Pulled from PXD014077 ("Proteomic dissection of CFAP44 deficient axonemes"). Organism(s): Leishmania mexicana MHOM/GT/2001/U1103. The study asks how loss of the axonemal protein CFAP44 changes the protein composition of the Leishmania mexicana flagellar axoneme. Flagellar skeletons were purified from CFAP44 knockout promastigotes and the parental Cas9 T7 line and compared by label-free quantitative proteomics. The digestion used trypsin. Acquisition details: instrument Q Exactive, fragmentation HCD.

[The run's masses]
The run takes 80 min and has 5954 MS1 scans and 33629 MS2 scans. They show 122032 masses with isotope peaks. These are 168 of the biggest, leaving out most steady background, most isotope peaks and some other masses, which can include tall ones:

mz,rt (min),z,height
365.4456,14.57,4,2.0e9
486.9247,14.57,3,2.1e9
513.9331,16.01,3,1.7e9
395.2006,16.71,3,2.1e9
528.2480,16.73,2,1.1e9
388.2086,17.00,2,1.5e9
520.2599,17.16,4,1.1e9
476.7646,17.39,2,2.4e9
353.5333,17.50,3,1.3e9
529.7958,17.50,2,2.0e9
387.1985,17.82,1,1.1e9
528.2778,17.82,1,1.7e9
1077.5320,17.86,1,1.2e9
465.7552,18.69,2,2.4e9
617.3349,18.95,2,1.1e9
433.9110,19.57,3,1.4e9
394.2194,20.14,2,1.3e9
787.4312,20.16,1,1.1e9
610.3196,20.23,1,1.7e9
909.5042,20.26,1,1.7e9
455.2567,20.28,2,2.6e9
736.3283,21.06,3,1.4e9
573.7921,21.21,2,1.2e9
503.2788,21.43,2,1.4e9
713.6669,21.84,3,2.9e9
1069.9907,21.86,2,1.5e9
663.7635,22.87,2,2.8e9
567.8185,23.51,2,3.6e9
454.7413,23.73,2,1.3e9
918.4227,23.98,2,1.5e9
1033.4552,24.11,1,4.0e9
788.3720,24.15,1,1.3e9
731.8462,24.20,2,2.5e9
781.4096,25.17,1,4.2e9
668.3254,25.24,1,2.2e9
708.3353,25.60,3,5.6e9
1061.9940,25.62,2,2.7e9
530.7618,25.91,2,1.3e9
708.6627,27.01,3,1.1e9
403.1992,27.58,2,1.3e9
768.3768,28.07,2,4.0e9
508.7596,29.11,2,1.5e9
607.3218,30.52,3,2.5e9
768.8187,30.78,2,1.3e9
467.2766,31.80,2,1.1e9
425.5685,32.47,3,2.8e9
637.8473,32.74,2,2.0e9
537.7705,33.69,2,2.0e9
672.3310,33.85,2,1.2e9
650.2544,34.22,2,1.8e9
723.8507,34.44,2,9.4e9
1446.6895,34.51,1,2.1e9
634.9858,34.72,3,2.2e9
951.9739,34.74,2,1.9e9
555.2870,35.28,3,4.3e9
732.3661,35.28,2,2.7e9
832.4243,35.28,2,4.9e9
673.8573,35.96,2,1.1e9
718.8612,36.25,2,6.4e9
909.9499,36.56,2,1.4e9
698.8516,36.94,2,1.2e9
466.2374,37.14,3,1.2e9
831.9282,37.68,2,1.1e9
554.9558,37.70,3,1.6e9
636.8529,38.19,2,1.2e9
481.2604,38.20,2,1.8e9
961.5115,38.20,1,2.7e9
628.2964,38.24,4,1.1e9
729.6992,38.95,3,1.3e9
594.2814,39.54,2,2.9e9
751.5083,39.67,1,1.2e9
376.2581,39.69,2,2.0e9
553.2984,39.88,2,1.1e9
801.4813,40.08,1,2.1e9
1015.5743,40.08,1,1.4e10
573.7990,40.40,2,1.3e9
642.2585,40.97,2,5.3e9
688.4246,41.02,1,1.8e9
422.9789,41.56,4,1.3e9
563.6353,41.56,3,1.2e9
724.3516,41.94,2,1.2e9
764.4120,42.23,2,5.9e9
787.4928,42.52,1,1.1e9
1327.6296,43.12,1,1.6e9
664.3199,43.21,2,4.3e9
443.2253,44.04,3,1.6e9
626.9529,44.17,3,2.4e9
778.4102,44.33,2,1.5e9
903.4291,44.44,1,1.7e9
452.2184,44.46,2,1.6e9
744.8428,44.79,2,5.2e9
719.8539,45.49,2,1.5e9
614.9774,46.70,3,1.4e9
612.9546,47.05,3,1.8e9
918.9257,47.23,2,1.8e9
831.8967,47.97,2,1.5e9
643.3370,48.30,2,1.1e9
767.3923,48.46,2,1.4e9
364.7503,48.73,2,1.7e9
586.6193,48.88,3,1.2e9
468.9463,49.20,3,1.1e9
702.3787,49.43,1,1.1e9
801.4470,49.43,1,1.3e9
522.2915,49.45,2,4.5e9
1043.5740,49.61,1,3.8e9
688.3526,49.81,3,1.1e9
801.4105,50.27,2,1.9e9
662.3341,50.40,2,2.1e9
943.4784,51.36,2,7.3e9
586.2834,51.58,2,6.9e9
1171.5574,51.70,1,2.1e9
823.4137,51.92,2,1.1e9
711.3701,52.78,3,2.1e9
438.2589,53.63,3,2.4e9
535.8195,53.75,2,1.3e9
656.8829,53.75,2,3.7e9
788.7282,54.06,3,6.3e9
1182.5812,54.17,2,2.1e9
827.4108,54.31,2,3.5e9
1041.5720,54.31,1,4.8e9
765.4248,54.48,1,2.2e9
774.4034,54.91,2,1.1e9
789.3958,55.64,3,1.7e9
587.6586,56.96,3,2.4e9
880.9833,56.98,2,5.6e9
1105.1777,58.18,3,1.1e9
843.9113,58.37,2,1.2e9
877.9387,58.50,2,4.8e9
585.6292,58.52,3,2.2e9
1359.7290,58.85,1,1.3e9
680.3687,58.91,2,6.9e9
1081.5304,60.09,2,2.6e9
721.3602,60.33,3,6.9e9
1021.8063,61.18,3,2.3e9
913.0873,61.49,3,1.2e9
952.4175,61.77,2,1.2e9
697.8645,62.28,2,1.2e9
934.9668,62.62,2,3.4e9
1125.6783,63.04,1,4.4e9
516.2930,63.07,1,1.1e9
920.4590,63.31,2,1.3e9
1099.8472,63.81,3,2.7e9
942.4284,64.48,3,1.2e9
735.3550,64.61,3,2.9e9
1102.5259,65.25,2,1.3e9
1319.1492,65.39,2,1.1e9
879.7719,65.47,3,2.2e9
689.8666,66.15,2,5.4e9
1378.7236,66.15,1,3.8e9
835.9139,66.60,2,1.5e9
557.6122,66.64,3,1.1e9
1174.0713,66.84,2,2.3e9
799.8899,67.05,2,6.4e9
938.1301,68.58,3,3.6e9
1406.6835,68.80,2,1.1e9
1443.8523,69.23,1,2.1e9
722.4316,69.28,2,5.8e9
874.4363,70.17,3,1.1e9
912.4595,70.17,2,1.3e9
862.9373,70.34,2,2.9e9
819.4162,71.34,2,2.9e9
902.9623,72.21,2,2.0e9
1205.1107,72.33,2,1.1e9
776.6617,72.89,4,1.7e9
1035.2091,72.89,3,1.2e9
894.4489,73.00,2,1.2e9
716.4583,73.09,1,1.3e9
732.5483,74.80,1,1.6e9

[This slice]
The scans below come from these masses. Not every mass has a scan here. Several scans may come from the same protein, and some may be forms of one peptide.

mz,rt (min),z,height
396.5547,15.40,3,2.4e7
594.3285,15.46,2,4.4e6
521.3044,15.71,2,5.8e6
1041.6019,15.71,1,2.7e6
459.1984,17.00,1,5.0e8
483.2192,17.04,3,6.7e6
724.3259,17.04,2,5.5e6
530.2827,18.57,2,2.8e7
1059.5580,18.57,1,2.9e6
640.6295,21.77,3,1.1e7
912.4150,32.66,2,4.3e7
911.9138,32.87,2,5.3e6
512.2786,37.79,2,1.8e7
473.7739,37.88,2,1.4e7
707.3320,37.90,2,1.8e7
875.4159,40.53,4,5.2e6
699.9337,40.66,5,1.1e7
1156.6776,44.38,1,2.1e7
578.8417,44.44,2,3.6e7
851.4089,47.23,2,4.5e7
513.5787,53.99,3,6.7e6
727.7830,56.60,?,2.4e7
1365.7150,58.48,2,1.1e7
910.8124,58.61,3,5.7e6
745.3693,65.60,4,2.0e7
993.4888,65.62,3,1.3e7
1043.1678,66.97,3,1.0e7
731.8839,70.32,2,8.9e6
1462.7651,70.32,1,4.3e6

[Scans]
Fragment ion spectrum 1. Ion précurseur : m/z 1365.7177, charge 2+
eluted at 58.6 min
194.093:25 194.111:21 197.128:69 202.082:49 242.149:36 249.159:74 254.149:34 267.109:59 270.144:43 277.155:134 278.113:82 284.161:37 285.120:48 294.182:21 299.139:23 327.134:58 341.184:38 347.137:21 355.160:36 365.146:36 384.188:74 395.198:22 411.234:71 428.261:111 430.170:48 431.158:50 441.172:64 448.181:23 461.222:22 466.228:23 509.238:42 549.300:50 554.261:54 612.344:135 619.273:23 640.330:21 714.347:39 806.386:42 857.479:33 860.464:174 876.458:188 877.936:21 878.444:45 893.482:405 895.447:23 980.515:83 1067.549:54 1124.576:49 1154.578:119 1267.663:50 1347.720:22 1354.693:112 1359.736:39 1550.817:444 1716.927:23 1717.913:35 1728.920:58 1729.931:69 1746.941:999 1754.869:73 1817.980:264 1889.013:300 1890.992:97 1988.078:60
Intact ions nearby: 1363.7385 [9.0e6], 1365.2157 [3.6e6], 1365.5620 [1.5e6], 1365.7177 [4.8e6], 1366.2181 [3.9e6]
Best hit: LYYNSTVAAPVPVSISSSPPSPSPGVR as its M+1 isotope
How sure: 99%
Competing matches: none
From: Tubulin-tyrsoine ligase-like protein (LMXM_11_0400, E9ANI6)
Peak labels: 428.261: y4 | 612.344: y6 | 893.482: y9 | 980.515: y10 | 1067.549: y11 | 1154.578: y12 | 1267.663: y13 | 1354.693: y14 | 1550.817: y16 | 1746.941: y18 | 1817.980: y19 | 1889.013: y20 | 1988.078: y21 | 277.155: b2 | 554.261: b4 | 411.234: y4-NH3 | 876.458: y9-NH3 | 1728.920: y18-H2O | 249.159: a2 | 197.128: internal PV | 202.082: internal NS | 242.149: internal VAA | 254.149: internal PGV | 278.113: internal YN | 284.161: internal PVS | 294.182: internal PVP | 299.139: internal YY-CO | 327.134: internal YY | 341.184: internal SPGV | 347.137: internal YNS-H2O | 365.146: internal YNS | 466.228: internal PPSPS | 1729.931: y18-H2O M+1

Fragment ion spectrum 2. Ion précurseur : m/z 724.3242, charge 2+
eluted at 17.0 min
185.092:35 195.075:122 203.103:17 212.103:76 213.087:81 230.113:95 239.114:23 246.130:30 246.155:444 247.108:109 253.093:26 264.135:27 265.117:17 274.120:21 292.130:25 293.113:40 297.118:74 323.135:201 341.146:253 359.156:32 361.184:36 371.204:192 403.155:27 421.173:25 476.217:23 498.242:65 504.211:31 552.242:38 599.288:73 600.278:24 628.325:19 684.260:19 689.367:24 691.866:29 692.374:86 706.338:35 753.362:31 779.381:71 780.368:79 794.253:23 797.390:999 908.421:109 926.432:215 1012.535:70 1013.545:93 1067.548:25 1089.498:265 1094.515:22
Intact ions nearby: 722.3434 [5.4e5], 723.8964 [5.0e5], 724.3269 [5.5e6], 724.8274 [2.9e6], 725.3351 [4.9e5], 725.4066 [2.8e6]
Best hit: ETQYEPTTHDAR
How sure: 99%
Competing matches: none
From: Ubiquitin-like domain-containing protein (LMXM_30_0740, E9B1M5)
Peak labels: 246.155: y2 | 361.184: y3 | 498.242: y4 | 599.288: y5 | 797.390: y7 | 926.432: y8 | 1089.498: y9 | 359.156: b3 | 779.381: y7-H2O | 780.368: y7-NH3 | 908.421: y8-H2O | 600.278: y10-H2O(2+) | 213.087: b2-H2O | 341.146: b3-H2O | 504.211: b4-H2O | 203.103: a2 | 212.103: internal TQ-H2O | 230.113: internal TQ | 239.114: internal TH | 253.093: internal HD | 264.135: internal QY-CO | 265.117: internal YE-CO | 292.130: internal QY | 293.113: internal YE | 421.173: internal QYE | 552.242: internal PTTHD

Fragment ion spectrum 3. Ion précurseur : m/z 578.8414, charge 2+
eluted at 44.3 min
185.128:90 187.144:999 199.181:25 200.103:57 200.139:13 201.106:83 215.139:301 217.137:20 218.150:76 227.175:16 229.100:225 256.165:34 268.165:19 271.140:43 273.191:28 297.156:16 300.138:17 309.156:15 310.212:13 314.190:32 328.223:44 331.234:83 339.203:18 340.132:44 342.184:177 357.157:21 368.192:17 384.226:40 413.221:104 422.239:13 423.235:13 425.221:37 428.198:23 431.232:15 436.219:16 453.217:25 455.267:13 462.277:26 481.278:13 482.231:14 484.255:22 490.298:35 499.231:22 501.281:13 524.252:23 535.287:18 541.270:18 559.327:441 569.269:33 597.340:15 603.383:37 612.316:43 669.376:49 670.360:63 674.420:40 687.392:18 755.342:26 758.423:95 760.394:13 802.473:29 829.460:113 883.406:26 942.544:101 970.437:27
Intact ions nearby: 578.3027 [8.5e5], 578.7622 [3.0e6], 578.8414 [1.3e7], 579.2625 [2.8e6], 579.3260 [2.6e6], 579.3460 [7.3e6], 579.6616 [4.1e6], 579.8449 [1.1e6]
Best hit: TILAAQPMIAK
How sure: 99%
Competing matches: none
From: Tubulin-tyrsoine ligase-like protein (LMXM_11_0400, E9ANI6)
Peak labels: 218.150: y2 | 331.234: y3 | 462.277: y4 | 559.327: y5 | 687.392: y6 | 758.423: y7 | 829.460: y8 | 942.544: y9 | 215.139: b2 | 328.223: b3 | 200.139: y2-H2O | 670.360: y6-NH3 | 310.212: b3-H2O | 187.144: a2 | 185.128: internal LA | 199.181: internal IL-CO | 200.103: internal AQ | 201.106: internal PM-CO | 227.175: internal IL | 229.100: internal PM | 256.165: internal LAA | 271.140: internal AAQ | 297.156: internal AQP | 342.184: internal PMI | 357.157: internal QPM | 368.192: internal AAQP | 384.226: internal LAAQ | 413.221: internal PMIA | 428.198: internal AQPM

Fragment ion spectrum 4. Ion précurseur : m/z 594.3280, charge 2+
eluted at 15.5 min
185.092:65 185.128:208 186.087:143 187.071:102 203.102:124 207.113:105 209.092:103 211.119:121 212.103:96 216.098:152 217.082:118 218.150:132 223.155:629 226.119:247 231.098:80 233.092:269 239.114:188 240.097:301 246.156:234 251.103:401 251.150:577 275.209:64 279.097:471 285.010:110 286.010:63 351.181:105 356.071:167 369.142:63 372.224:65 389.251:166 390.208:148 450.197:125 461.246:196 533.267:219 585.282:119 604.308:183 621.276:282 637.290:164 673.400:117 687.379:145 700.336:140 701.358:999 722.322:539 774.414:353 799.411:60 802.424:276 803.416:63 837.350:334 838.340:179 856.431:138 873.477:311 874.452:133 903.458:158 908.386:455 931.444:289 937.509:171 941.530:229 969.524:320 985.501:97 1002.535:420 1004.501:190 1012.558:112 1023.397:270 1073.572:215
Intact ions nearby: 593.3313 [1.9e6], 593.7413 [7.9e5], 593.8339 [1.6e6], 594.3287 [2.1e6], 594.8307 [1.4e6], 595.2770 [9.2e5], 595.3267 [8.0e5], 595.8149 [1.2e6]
Best hit: HLTNYAVNKK
How sure: 90%
Competing matches: none
From: Tubulin-tyrsoine ligase-like protein (LMXM_11_0400, E9ANI6)
Peak labels: 275.209: y2 | 389.251: y3 | 937.509: y8 | 251.150: b2 | 700.336: b6 | 799.411: b7 | 372.224: y3-NH3 | 223.155: a2
Probable second peptide in the scan: YDADTC[+57.0215]ASQR/2 at m/z 593.74, with 279.097: b2 | 390.208: y3 | 461.246: y4 | 621.276: y5 | 722.322: y6 | 837.350: y7 | 908.386: y8

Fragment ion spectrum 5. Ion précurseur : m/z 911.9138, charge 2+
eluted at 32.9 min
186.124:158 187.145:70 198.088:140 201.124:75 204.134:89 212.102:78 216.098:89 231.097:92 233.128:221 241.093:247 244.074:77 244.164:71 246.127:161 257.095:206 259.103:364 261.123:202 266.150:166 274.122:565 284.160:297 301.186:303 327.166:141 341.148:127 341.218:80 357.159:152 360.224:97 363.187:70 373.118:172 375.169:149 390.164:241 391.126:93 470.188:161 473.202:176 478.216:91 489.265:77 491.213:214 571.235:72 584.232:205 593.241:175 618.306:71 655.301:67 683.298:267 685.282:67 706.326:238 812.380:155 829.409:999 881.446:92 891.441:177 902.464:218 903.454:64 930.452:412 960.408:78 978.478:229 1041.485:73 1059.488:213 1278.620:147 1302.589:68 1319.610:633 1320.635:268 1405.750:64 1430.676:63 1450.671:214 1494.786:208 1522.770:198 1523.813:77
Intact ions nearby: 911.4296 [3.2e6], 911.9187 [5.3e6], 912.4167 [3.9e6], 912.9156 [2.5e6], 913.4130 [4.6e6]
Best hit: IC[+57.0215]TEPYETPNEENVK
How sure: 99%
Competing matches: none
From: Tubulin-tyrsoine ligase-like protein (LMXM_11_0400, E9ANI6)
Peak labels: 360.224: y3 | 489.265: y4 | 618.306: y5 | 829.409: y7 | 930.452: y8 | 1059.488: y9 | 1319.610: y11 | 274.122: b2 | 375.169: b3 | 812.380: y7-NH3 | 1041.485: y9-H2O | 1302.589: y11-NH3 | 357.159: b3-H2O | 246.127: a2 | 341.148: internal PNE | 373.118: internal C[+57.0215]TE-H2O | 390.164: internal EPY | 391.126: internal C[+57.0215]TE | 470.188: internal PNEE | 491.213: internal TEPY | 584.232: internal PNEEN | 683.298: internal PNEENV

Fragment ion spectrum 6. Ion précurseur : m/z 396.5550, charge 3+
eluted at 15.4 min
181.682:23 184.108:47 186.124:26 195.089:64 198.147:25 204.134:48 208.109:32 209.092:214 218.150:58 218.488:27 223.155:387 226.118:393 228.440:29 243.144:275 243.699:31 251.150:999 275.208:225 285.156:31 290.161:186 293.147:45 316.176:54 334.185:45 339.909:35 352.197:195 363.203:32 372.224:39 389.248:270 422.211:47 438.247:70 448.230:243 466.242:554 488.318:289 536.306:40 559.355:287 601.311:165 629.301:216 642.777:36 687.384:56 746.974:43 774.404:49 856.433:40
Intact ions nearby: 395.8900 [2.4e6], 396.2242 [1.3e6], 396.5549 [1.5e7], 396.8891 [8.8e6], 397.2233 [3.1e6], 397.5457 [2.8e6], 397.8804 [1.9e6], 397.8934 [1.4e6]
Same neutral mass as scan 4, at another charge and at about the same time. The peaks in common include scan 4's b2, y2 and y3.
Best hit: HLTNYAVNKK
How sure: 99%
Competing matches: none
From: Tubulin-tyrsoine ligase-like protein (LMXM_11_0400, E9ANI6)
Peak labels: 275.208: y2 | 389.248: y3 | 488.318: y4 | 559.355: y5 | 251.150: b2 | 352.197: b3 | 466.242: b4 | 629.301: b5 | 372.224: y3-NH3 | 334.185: b3-H2O | 448.230: b4-H2O | 223.155: a2 | 438.247: a4 | 601.311: a5 | 243.144: internal NK | 285.156: internal AVN

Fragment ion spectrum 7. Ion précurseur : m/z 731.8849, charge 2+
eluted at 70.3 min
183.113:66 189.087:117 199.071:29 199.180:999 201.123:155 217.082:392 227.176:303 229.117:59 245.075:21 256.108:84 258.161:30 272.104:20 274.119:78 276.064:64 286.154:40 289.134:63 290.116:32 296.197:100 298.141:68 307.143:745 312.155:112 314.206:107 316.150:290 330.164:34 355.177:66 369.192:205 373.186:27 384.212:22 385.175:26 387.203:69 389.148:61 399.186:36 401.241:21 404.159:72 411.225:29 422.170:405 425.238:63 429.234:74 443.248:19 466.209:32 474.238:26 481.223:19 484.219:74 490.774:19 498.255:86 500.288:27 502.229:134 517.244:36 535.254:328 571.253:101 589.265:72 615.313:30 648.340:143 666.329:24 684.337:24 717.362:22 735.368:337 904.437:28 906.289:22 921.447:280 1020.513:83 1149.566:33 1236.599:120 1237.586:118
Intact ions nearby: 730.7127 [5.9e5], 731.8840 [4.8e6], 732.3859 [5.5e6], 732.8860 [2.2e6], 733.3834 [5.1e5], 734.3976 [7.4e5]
Best hit: LISEVWSIIDC[+57.0215]K
How sure: 99%
Competing matches: none
From: Tubulin-tyrsoine ligase-like protein (LMXM_11_0400, E9ANI6)
Peak labels: 307.143: y2 | 422.170: y3 | 535.254: y4 | 648.340: y5 | 735.368: y6 | 921.447: y7 | 1020.513: y8 | 1149.566: y9 | 1236.599: y10 | 227.176: b2 | 314.206: b3 | 443.248: b4 | 289.134: y2-H2O | 290.116: y2-NH3 | 404.159: y3-H2O | 517.244: y4-H2O | 717.362: y6-H2O | 904.437: y7-NH3 | 666.329: y11-H2O(2+) | 296.197: b3-H2O | 425.238: b4-H2O | 199.180: a2 | 183.113: internal IS-H2O | 189.087: internal SE-CO | 199.071: internal SE-H2O | 201.123: internal IS | 217.082: internal SE | 229.117: internal EV | 256.108: internal WS-H2O | 258.161: internal VW-CO | 274.119: internal WS | 276.064: internal DC[+57.0215] | 286.154: internal VW | 298.141: internal SEV-H2O | 312.155: internal ISE-H2O | 316.150: internal SEV | 330.164: internal ISE | 355.177: internal VWS-H2O | 369.192: internal WSI-H2O | 373.186: internal VWS | 387.203: internal WSI | 389.148: internal IDC[+57.0215] | 429.234: internal ISEV | 500.288: internal WSII | 502.229: internal SEVW

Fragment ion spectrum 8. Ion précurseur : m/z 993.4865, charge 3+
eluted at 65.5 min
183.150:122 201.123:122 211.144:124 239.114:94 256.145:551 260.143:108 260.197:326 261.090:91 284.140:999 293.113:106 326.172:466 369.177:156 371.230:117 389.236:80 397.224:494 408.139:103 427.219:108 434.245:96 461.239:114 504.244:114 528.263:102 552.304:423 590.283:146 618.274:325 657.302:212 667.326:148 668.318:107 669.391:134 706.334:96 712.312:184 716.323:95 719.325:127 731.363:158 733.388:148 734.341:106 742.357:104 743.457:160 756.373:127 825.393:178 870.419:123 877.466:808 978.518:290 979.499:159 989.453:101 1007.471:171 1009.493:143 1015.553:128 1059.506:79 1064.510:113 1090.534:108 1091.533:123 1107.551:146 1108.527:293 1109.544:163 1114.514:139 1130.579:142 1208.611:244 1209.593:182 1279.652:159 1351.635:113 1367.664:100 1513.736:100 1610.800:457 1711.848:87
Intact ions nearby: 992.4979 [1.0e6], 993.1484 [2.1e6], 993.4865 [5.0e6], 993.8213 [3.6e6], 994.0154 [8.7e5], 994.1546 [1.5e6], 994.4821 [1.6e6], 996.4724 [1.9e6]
Best hit: MKPWLMEVNHTPSFATETPLDYEIK as its M+1 isotope
How sure: 98%
Competing matches: none
From: Tubulin-tyrsoine ligase-like protein (LMXM_11_0400, E9ANI6)
Peak labels: 260.197: y2 | 389.236: y3 | 552.304: y4 | 667.326: y5 | 877.466: y7 | 978.518: y8 | 1107.551: y9 | 1208.611: y10 | 1279.652: y11 | 1513.736: y13 | 1610.800: y14 | 1711.848: y15 | 260.143: b2 | 1367.664: b11 | 371.230: y3-H2O | 1090.534: y9-NH3 | 1209.593: y21-NH3(2+) | 326.172: internal PLD | 397.224: internal PWL | 408.139: internal DYE | 427.219: internal TPLD | 504.244: internal PSFAT | 528.263: internal PWLM | 618.274: internal PLDYE | 731.363: internal PLDYEI | 756.373: internal PWLMEV | 1091.533: y9-NH3 M+1

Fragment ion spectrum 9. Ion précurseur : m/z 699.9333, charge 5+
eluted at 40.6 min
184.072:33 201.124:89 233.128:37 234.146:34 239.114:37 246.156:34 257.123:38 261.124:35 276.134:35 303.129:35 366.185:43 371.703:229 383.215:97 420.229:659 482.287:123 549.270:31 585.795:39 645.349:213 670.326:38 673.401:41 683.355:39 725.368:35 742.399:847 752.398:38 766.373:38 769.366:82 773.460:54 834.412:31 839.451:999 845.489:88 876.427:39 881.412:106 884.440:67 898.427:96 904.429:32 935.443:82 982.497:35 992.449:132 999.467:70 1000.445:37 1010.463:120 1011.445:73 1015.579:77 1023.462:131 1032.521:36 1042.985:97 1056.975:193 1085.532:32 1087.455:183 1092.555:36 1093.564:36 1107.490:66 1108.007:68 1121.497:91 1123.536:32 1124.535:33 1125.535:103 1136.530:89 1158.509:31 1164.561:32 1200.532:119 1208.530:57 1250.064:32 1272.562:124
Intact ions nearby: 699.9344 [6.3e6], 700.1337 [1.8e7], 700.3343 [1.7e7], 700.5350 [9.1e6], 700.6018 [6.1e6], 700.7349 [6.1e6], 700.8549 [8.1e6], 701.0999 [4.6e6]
Best hit: GSGTEDSDSADRSPATPLRANAEEEIPPYVHAR
How sure: 90%
Competing matches: none
From: Tubulin-tyrsoine ligase-like protein (LMXM_11_0400, E9ANI6)
Peak labels: 246.156: y2 | 383.215: y3 | 482.287: y4 | 645.349: y5 | 742.399: y6 | 371.703: y6(2+) | 839.451: y7 | 420.229: y7(2+) | 303.129: b4 | 1272.562: b25(2+) | 366.185: y3-NH3 | 725.368: y6-NH3 | 184.072: b3-H2O | 233.128: internal PY-CO | 257.123: internal ANA | 261.124: internal PY

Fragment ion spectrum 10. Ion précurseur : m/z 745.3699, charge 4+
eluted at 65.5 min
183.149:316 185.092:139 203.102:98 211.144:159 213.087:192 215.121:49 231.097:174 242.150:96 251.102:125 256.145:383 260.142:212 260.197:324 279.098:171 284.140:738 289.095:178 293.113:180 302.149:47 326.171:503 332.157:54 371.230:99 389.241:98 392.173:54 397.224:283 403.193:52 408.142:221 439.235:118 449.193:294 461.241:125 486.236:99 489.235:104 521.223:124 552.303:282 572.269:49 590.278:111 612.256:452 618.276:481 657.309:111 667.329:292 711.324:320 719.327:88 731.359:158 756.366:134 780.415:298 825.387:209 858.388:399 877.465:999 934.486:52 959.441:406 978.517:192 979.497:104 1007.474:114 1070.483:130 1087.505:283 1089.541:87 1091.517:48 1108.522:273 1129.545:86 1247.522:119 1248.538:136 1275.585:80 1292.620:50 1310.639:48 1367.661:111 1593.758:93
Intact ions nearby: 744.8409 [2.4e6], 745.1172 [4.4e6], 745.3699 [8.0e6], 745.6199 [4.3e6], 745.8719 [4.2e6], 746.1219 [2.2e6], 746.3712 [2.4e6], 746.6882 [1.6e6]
Best hit: MKPWLMEVNHTPSFATETPLDYEIK as its M+1 isotope
How sure: 90%
Competing matches: none
From: Tubulin-tyrsoine ligase-like protein (LMXM_11_0400, E9ANI6)
Peak labels: 260.197: y2 | 389.241: y3 | 552.303: y4 | 667.329: y5 | 780.415: y6 | 877.465: y7 | 439.235: y7(2+) | 978.517: y8 | 260.142: b2 | 1129.545: b9 | 1367.661: b11 | 371.230: y3-H2O | 1089.541: y9-H2O | 1593.758: y14-NH3 | 1087.505: y19-NH3(2+) | 326.171: internal PLD | 397.224: internal PWL | 408.142: internal DYE | 489.235: internal PLDY | 521.223: internal LDYE | 618.276: internal PLDYE | 657.309: internal PWLME | 731.359: internal PLDYEI

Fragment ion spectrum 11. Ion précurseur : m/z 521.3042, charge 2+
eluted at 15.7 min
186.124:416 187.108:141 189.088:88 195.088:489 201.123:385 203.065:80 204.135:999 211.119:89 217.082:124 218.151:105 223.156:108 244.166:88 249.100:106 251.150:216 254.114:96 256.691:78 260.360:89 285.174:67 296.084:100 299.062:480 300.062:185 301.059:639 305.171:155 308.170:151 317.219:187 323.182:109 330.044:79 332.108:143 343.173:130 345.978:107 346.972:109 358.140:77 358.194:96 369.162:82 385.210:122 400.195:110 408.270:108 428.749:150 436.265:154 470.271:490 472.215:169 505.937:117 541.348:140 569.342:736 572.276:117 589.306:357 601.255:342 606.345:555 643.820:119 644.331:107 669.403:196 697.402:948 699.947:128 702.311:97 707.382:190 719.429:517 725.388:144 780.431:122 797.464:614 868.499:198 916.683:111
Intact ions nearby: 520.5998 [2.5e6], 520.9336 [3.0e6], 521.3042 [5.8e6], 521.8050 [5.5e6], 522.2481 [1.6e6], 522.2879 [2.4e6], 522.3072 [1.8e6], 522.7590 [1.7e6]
Best hit: KGHLSTTLGK
How sure: 98%
Competing matches: none
From: Tubulin-tyrsoine ligase-like protein (LMXM_11_0400, E9ANI6)
Peak labels: 204.135: y2 | 317.219: y3 | 606.345: y6 | 719.429: y7 | 428.749: y8(2+) | 186.124: b2 | 323.182: b3 | 436.265: b4 | 725.388: b7 | 187.108: y2-NH3 | 305.171: b3-H2O | 707.382: b7-H2O | 408.270: a4 | 697.402: a7 | 308.170: internal GHL
Probable second peptide in the scan: RADEETLRGTGGAAR/3 at m/z 520.60, with 343.173: b3 | 472.215: b4 | 589.306: y7 | 601.255: b5

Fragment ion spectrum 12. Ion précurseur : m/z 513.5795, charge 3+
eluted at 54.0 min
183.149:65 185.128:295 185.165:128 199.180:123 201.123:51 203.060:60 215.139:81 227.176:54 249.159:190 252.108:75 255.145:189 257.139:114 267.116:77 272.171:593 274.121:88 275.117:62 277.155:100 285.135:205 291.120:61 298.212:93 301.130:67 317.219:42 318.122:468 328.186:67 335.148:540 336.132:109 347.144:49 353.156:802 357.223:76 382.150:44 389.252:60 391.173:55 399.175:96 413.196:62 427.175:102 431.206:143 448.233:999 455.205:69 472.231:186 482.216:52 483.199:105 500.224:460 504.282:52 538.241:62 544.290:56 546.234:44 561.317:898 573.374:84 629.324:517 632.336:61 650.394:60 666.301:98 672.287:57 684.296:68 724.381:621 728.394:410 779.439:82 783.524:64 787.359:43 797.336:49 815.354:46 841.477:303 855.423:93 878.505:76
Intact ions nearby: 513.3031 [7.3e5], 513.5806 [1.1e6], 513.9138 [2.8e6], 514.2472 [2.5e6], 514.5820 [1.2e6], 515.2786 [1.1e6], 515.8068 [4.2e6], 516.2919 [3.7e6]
Best hit: TNHFPSMYLLC[+57.0215]R
How sure: 99%
Competing matches: none
From: Tubulin-tyrsoine ligase-like protein (LMXM_11_0400, E9ANI6)
Peak labels: 335.148: y2 | 448.233: y3 | 561.317: y4 | 724.381: y5 | 855.423: y6 | 353.156: b3 | 500.224: b4 | 815.354: b7 | 318.122: y2-NH3 | 431.206: y3-NH3 | 544.290: y4-NH3 | 336.132: b3-NH3 | 482.216: b4-H2O | 483.199: b4-NH3 | 666.301: b6-H2O | 797.336: b7-H2O | 399.175: b7-H2O(2+) | 472.231: a4 | 787.359: a7 | 199.180: internal LL-CO | 227.176: internal LL | 249.159: internal YL-CO | 252.108: internal NH | 257.139: internal HF-CO | 274.121: internal LC[+57.0215] | 277.155: internal YL | 285.135: internal HF

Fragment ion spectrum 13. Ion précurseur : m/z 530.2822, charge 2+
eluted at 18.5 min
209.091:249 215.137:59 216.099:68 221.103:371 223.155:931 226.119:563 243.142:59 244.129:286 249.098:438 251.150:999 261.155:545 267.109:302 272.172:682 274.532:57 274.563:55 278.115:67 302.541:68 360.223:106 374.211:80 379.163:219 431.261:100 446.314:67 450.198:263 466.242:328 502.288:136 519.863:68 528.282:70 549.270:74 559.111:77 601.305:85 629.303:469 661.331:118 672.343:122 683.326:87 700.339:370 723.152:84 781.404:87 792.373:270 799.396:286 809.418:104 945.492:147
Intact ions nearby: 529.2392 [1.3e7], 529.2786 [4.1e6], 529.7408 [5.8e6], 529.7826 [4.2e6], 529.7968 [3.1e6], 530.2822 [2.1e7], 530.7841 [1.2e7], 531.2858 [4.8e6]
Against scan 4, the neutral mass is about 128.09 Da lighter. The peaks in common include scan 4's b2, b6 and b7. Moved by the same mass: scan 4's y3 to 261.155 (y2 here), y8 to 809.418 (y7 here).
Best hit: HLTNYAVNK
How sure: 99%
Competing matches: none
From: Tubulin-tyrsoine ligase-like protein (LMXM_11_0400, E9ANI6)
Peak labels: 261.155: y2 | 360.223: y3 | 431.261: y4 | 809.418: y7 | 251.150: b2 | 466.242: b4 | 629.303: b5 | 700.339: b6 | 799.396: b7 | 243.142: y2-H2O | 244.129: y2-NH3 | 781.404: b7-H2O | 223.155: a2 | 601.305: a5 | 672.343: a6 | 215.137: internal LT | 216.099: internal TN | 278.115: internal NY | 379.163: internal TNY | 450.198: internal TNYA

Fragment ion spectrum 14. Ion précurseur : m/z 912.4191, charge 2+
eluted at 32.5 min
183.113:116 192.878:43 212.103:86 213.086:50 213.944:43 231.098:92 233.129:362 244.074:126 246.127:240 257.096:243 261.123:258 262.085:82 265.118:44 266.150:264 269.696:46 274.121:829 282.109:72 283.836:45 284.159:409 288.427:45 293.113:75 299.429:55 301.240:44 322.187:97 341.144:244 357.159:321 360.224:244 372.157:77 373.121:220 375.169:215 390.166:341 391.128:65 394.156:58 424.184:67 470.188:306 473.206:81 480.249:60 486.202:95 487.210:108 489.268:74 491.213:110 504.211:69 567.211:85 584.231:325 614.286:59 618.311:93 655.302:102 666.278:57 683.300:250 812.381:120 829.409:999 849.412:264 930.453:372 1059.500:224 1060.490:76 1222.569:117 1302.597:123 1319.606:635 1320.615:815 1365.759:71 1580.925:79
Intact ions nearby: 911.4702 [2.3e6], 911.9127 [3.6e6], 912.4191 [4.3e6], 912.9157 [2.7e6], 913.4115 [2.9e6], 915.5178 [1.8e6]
Best hit: IC[+57.0215]TEPYETPNEENVK as its M+1 isotope
How sure: 99%
Competing matches: none
From: Tubulin-tyrsoine ligase-like protein (LMXM_11_0400, E9ANI6)
Peak labels: 360.224: y3 | 489.268: y4 | 618.311: y5 | 829.409: y7 | 930.453: y8 | 1059.500: y9 | 1222.569: y10 | 1319.606: y11 | 274.121: b2 | 375.169: b3 | 504.211: b4 | 812.381: y7-NH3 | 1302.597: y11-NH3 | 357.159: b3-H2O | 486.202: b4-H2O | 246.127: a2 | 212.103: internal PN | 213.086: internal TE-H2O | 231.098: internal TE | 233.129: internal PY-CO | 244.074: internal C[+57.0215]T-H2O | 261.123: internal PY | 262.085: internal C[+57.0215]T | 265.118: internal YE-CO | 293.113: internal YE | 341.144: internal PNE | 372.157: internal EPY-H2O | 373.121: internal C[+57.0215]TE-H2O | 390.166: internal EPY | 391.128: internal C[+57.0215]TE | 470.188: internal PNEE | 491.213: internal TEPY | 584.231: internal PNEEN | 683.300: internal PNEENV | 1320.615: y11 M+1

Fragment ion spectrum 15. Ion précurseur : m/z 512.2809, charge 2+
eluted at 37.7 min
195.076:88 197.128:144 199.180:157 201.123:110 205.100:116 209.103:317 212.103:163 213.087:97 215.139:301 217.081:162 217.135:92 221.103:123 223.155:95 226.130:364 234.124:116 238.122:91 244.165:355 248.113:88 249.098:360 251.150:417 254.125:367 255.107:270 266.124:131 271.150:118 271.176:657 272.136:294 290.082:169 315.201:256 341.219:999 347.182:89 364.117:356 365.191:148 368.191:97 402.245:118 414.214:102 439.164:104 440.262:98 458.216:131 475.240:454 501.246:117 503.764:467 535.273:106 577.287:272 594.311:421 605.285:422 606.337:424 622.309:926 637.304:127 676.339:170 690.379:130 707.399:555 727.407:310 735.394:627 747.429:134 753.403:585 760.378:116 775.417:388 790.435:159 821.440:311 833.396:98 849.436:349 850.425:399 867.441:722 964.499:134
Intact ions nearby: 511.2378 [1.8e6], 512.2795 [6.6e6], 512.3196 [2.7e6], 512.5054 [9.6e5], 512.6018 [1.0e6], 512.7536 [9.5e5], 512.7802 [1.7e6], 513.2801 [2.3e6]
Best hit: RNFGFLNR
How sure: 99%
Competing matches: none
From: Tubulin-tyrsoine ligase-like protein (LMXM_11_0400, E9ANI6)
Peak labels: 402.245: y3 | 606.337: y5 | 753.403: y6 | 867.441: y7 | 271.150: b2 | 475.240: b4 | 238.122: b4(2+) | 622.309: b5 | 735.394: b6 | 849.436: b7 | 272.136: y2-NH3 | 850.425: y7-NH3 | 254.125: b2-NH3 | 458.216: b4-NH3 | 605.285: b5-NH3 | 594.311: a5 | 707.399: a6 | 821.440: a7 | 503.764: precursor-NH3(2+)

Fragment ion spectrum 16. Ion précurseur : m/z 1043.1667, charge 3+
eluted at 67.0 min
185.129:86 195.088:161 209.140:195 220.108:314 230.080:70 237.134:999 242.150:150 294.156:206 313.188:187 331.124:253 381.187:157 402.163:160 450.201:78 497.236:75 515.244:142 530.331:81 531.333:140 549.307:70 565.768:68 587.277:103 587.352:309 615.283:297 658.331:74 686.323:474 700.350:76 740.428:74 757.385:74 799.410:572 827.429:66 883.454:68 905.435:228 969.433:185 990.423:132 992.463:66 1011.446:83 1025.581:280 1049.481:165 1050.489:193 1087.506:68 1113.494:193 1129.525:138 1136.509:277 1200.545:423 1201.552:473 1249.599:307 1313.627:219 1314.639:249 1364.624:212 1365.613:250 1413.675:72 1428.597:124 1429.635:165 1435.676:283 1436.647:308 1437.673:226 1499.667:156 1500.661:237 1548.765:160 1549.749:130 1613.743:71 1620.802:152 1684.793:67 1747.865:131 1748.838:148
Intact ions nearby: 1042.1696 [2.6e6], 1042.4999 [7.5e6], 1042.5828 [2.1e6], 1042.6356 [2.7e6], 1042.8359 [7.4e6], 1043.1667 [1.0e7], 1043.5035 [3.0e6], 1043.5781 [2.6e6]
Best hit: unknown

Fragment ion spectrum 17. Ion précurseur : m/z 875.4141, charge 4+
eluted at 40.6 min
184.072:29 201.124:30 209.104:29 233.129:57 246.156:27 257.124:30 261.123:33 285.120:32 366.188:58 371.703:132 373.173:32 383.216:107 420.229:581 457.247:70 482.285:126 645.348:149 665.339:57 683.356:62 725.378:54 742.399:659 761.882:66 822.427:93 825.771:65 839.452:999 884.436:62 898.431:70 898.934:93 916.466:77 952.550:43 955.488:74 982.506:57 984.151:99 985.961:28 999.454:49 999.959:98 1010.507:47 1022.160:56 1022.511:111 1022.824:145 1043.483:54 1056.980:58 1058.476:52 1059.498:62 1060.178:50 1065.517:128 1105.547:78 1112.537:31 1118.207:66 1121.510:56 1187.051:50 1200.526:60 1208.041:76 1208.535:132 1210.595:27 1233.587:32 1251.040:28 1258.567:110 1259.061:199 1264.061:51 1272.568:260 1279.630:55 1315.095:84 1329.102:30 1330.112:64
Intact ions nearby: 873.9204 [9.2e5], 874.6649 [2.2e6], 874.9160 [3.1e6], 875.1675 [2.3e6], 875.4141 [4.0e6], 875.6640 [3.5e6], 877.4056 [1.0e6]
Best hit: GSGTEDSDSADRSPATPLRANAEEEIPPYVHAR as its M+3 isotope
How sure: 90%
Competing matches: none
From: Tubulin-tyrsoine ligase-like protein (LMXM_11_0400, E9ANI6)
Peak labels: 246.156: y2 | 383.216: y3 | 482.285: y4 | 645.348: y5 | 742.399: y6 | 371.703: y6(2+) | 839.452: y7 | 420.229: y7(2+) | 952.550: y8 | 916.466: y25(3+) | 1022.160: y28(3+) | 1043.483: b21(2+) | 1208.041: b24(2+) | 1272.568: b25(2+) | 1329.102: b26(2+) | 366.188: y3-NH3 | 233.129: y4-NH3(2+) | 725.378: y6-NH3 | 822.427: y7-NH3 | 184.072: b3-H2O | 285.120: b4-H2O | 1264.061: b25-NH3(2+) | 209.104: internal HA | 257.124: internal ANA | 261.123: internal PY | 457.247: internal PPYV | 665.339: internal PPYVHA | 1208.535: b24(2+) M+1

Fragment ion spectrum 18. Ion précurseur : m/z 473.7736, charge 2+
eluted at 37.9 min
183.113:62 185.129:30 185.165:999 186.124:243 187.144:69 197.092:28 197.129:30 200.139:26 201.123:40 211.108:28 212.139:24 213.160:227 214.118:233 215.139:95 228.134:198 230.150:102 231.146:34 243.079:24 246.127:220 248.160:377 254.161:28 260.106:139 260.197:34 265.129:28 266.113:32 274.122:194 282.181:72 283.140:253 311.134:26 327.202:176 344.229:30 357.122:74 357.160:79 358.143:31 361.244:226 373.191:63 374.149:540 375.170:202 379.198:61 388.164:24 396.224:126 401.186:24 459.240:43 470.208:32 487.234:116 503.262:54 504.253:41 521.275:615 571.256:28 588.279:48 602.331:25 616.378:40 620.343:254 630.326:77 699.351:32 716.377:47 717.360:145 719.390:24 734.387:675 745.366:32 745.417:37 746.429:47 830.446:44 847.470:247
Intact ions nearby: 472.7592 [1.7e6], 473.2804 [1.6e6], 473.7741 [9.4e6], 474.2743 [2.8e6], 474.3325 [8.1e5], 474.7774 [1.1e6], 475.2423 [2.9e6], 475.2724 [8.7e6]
Best hit: VLNVC[+57.0215]LTK
How sure: 99%
Competing matches: none
From: Tubulin-tyrsoine ligase-like protein (LMXM_11_0400, E9ANI6)
Peak labels: 248.160: y2 | 361.244: y3 | 521.275: y4 | 620.343: y5 | 734.387: y6 | 847.470: y7 | 213.160: b2 | 327.202: b3 | 230.150: y2-H2O | 503.262: y4-H2O | 504.253: y4-NH3 | 602.331: y5-H2O | 716.377: y6-H2O | 717.360: y6-NH3 | 830.446: y7-NH3 | 185.165: a2 | 186.124: internal NV-CO | 187.144: internal LT-CO | 197.129: internal LT-H2O | 200.139: internal LN-CO | 214.118: internal NV | 215.139: internal LT | 228.134: internal LN | 246.127: internal C[+57.0215]L-CO | 260.106: internal VC[+57.0215] | 274.122: internal C[+57.0215]L | 357.160: internal C[+57.0215]LT-H2O | 373.191: internal VC[+57.0215]L | 374.149: internal NVC[+57.0215] | 375.170: internal C[+57.0215]LT | 487.234: internal LNVC[+57.0215]

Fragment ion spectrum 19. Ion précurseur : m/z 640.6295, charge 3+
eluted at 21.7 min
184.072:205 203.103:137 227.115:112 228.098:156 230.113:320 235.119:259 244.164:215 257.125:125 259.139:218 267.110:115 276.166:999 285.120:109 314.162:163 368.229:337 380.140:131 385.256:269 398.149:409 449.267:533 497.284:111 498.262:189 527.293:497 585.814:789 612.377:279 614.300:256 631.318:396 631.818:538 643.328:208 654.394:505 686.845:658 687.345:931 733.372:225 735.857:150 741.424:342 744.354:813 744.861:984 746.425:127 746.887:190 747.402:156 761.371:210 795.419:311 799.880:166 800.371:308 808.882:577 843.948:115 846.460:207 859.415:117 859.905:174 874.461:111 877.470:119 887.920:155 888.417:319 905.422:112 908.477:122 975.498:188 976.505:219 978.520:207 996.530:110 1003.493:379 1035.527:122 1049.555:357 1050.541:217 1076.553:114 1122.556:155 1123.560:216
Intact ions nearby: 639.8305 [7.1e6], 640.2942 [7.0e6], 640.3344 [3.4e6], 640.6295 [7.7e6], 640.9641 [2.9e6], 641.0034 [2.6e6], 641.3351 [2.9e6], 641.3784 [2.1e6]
Best hit: GSGTEDSDSADRSPATPLR as its M+1 isotope
How sure: 99%
Competing matches: none
From: Tubulin-tyrsoine ligase-like protein (LMXM_11_0400, E9ANI6)
Peak labels: 385.256: y3 | 654.394: y6 | 741.424: y7 | 449.267: y8(2+) | 585.814: y11(2+) | 643.328: y12(2+) | 686.845: y13(2+) | 744.354: y14(2+) | 808.882: y15(2+) | 887.920: y17(2+) | 368.229: y3-NH3 | 498.262: y9-NH3(2+) | 799.880: y15-H2O(2+) | 800.371: y15-NH3(2+) | 184.072: b3-H2O | 285.120: b4-H2O | 687.345: y13(2+) M+1 | 744.861: y14(2+) M+1 | 888.417: y17(2+) M+1

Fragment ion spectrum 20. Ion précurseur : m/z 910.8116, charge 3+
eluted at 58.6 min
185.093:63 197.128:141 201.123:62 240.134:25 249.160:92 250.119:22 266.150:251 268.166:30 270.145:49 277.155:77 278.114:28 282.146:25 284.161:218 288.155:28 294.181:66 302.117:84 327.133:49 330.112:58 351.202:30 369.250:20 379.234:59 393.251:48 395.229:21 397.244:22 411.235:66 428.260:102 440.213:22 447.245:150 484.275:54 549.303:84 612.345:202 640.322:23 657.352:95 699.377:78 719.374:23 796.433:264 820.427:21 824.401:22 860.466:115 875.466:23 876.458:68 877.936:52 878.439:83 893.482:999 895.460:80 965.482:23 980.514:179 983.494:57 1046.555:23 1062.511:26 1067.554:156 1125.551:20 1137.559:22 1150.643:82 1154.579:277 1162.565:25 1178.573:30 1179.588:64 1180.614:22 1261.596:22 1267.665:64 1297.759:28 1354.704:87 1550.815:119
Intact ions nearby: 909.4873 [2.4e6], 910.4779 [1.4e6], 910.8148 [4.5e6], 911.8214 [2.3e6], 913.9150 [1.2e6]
Best hit: LYYNSTVAAPVPVSISSSPPSPSPGVR as its M+1 isotope
How sure: 99%
Competing matches: none
From: Tubulin-tyrsoine ligase-like protein (LMXM_11_0400, E9ANI6)
Peak labels: 428.260: y4 | 612.345: y6 | 699.377: y7 | 796.433: y8 | 893.482: y9 | 447.245: y9(2+) | 980.514: y10 | 1067.554: y11 | 1154.579: y12 | 1267.665: y13 | 1354.704: y14 | 1550.815: y16 | 277.155: b2 | 440.213: b3 | 983.494: b9 | 1179.588: b11 | 411.235: y4-NH3 | 875.466: y9-H2O | 876.458: y9-NH3 | 1137.559: y12-NH3 | 965.482: b9-H2O | 1062.511: b10-H2O | 1162.565: b11-NH3 | 249.160: a2 | 185.093: internal SP | 197.128: internal PV | 201.123: internal TV | 240.134: internal AAP | 250.119: internal YN-CO | 266.150: internal PVS-H2O | 268.166: internal APV | 270.145: internal STV-H2O | 278.114: internal YN | 282.146: internal SPP | 284.161: internal PVS | 288.155: internal STV | 294.181: internal PVP | 327.133: internal YY | 393.251: internal PVPV | 397.244: internal PVSI | 484.275: internal PVSIS

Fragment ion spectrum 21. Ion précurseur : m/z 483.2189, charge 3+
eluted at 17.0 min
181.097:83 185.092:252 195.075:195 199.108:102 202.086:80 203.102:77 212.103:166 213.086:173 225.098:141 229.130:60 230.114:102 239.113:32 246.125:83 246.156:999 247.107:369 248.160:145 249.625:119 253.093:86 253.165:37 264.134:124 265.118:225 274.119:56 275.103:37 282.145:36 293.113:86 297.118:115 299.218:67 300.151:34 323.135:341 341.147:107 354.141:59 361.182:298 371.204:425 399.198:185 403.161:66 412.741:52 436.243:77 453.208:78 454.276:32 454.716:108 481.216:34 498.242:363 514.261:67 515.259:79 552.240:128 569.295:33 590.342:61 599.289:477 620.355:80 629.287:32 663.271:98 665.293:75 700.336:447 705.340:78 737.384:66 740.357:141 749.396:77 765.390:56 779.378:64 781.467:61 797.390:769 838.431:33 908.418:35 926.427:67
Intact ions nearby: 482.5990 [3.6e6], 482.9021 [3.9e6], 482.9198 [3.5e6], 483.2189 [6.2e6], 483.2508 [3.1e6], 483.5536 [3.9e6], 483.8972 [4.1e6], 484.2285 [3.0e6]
Same neutral mass as scan 2, in a different charge state and at about the same time. Shared peaks include that scan's y2, y3, y4, y5, y7 and y8.
Best hit: ETQYEPTTHDAR
How sure: 99%
Competing matches: none
From: Ubiquitin-like domain-containing protein (LMXM_30_0740, E9B1M5)
Peak labels: 246.156: y2 | 361.182: y3 | 181.097: y3(2+) | 498.242: y4 | 249.625: y4(2+) | 599.289: y5 | 300.151: y5(2+) | 700.336: y6 | 797.390: y7 | 399.198: y7(2+) | 926.427: y8 | 229.130: y2-NH3 | 481.216: y4-NH3 | 779.378: y7-H2O | 908.418: y8-H2O | 454.716: y8-H2O(2+) | 213.086: b2-H2O | 341.147: b3-H2O | 203.102: a2 | 199.108: internal PT | 212.103: internal TQ-H2O | 225.098: internal HD-CO | 230.114: internal TQ | 239.113: internal TH | 253.093: internal HD | 265.118: internal YE-CO | 275.103: internal YE-H2O | 293.113: internal YE | 354.141: internal THD | 552.240: internal PTTHD
Probable second peptide in the scan: LREDDRPDYDR/3 at m/z 483.89, with 453.208: y3 | 514.261: b4 | 629.287: b5 | 665.293: y5

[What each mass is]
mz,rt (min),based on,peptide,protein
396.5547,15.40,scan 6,HLTNYAVNKK,Tubulin-tyrsoine ligase-like protein (E9ANI6)
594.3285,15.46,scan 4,HLTNYAVNKK,Tubulin-tyrsoine ligase-like protein (E9ANI6)
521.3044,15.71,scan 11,KGHLSTTLGK,Tubulin-tyrsoine ligase-like protein (E9ANI6)
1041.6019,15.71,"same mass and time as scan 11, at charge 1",KGHLSTTLGK,Tubulin-tyrsoine ligase-like protein (E9ANI6)
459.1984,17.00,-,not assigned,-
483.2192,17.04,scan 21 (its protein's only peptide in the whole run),ETQYEPTTHDAR,Ubiquitin-like domain-containing protein (E9B1M5) (rests on one peptide)
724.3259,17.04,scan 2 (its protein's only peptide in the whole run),ETQYEPTTHDAR,Ubiquitin-like domain-containing protein (E9B1M5) (rests on one peptide)
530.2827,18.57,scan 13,HLTNYAVNK,Tubulin-tyrsoine ligase-like protein (E9ANI6)
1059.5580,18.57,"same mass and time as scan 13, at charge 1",HLTNYAVNK,Tubulin-tyrsoine ligase-like protein (E9ANI6)
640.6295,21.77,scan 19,GSGTEDSDSADRSPATPLR as its M+1 isotope,Tubulin-tyrsoine ligase-like protein (E9ANI6)
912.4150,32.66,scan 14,IC[+57.0215]TEPYETPNEENVK as its M+1 isotope,Tubulin-tyrsoine ligase-like protein (E9ANI6)
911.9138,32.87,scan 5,IC[+57.0215]TEPYETPNEENVK,Tubulin-tyrsoine ligase-like protein (E9ANI6)
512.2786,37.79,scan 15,RNFGFLNR,Tubulin-tyrsoine ligase-like protein (E9ANI6)
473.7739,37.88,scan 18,VLNVC[+57.0215]LTK,Tubulin-tyrsoine ligase-like protein (E9ANI6)
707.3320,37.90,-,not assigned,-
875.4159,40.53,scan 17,GSGTEDSDSADRSPATPLRANAEEEIPPYVHAR as its M+3 isotope,Tubulin-tyrsoine ligase-like protein (E9ANI6)
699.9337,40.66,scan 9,GSGTEDSDSADRSPATPLRANAEEEIPPYVHAR,Tubulin-tyrsoine ligase-like protein (E9ANI6)
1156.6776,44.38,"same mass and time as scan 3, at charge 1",TILAAQPMIAK,Tubulin-tyrsoine ligase-like protein (E9ANI6)
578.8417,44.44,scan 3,TILAAQPMIAK,Tubulin-tyrsoine ligase-like protein (E9ANI6)
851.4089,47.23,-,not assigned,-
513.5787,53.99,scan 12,TNHFPSMYLLC[+57.0215]R,Tubulin-tyrsoine ligase-like protein (E9ANI6)
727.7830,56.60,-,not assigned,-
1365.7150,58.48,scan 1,LYYNSTVAAPVPVSISSSPPSPSPGVR as its M+1 isotope,Tubulin-tyrsoine ligase-like protein (E9ANI6)
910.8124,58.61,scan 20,LYYNSTVAAPVPVSISSSPPSPSPGVR as its M+1 isotope,Tubulin-tyrsoine ligase-like protein (E9ANI6)
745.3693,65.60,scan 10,MKPWLMEVNHTPSFATETPLDYEIK as its M+1 isotope,Tubulin-tyrsoine ligase-like protein (E9ANI6)
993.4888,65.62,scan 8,MKPWLMEVNHTPSFATETPLDYEIK as its M+1 isotope,Tubulin-tyrsoine ligase-like protein (E9ANI6)
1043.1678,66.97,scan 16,not assigned,-
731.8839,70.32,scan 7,LISEVWSIIDC[+57.0215]K,Tubulin-tyrsoine ligase-like protein (E9ANI6)
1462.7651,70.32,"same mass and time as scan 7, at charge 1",LISEVWSIIDC[+57.0215]K,Tubulin-tyrsoine ligase-like protein (E9ANI6)

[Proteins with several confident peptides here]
- Scans 1, 3, 4, 5, 6, 7, 8, 9, 10, 11, 12, 13, 14, 15, 17, 18, 19 and 20: 13 peptides of Tubulin-tyrsoine ligase-like protein (LMXM_11_0400, E9ANI6). These scans cover residues 229-236, 286-307, 422-436, 441-450, 469-476, 499-509, 539-563, 566-577, 618-650 and 692-718 of its 1112 residues.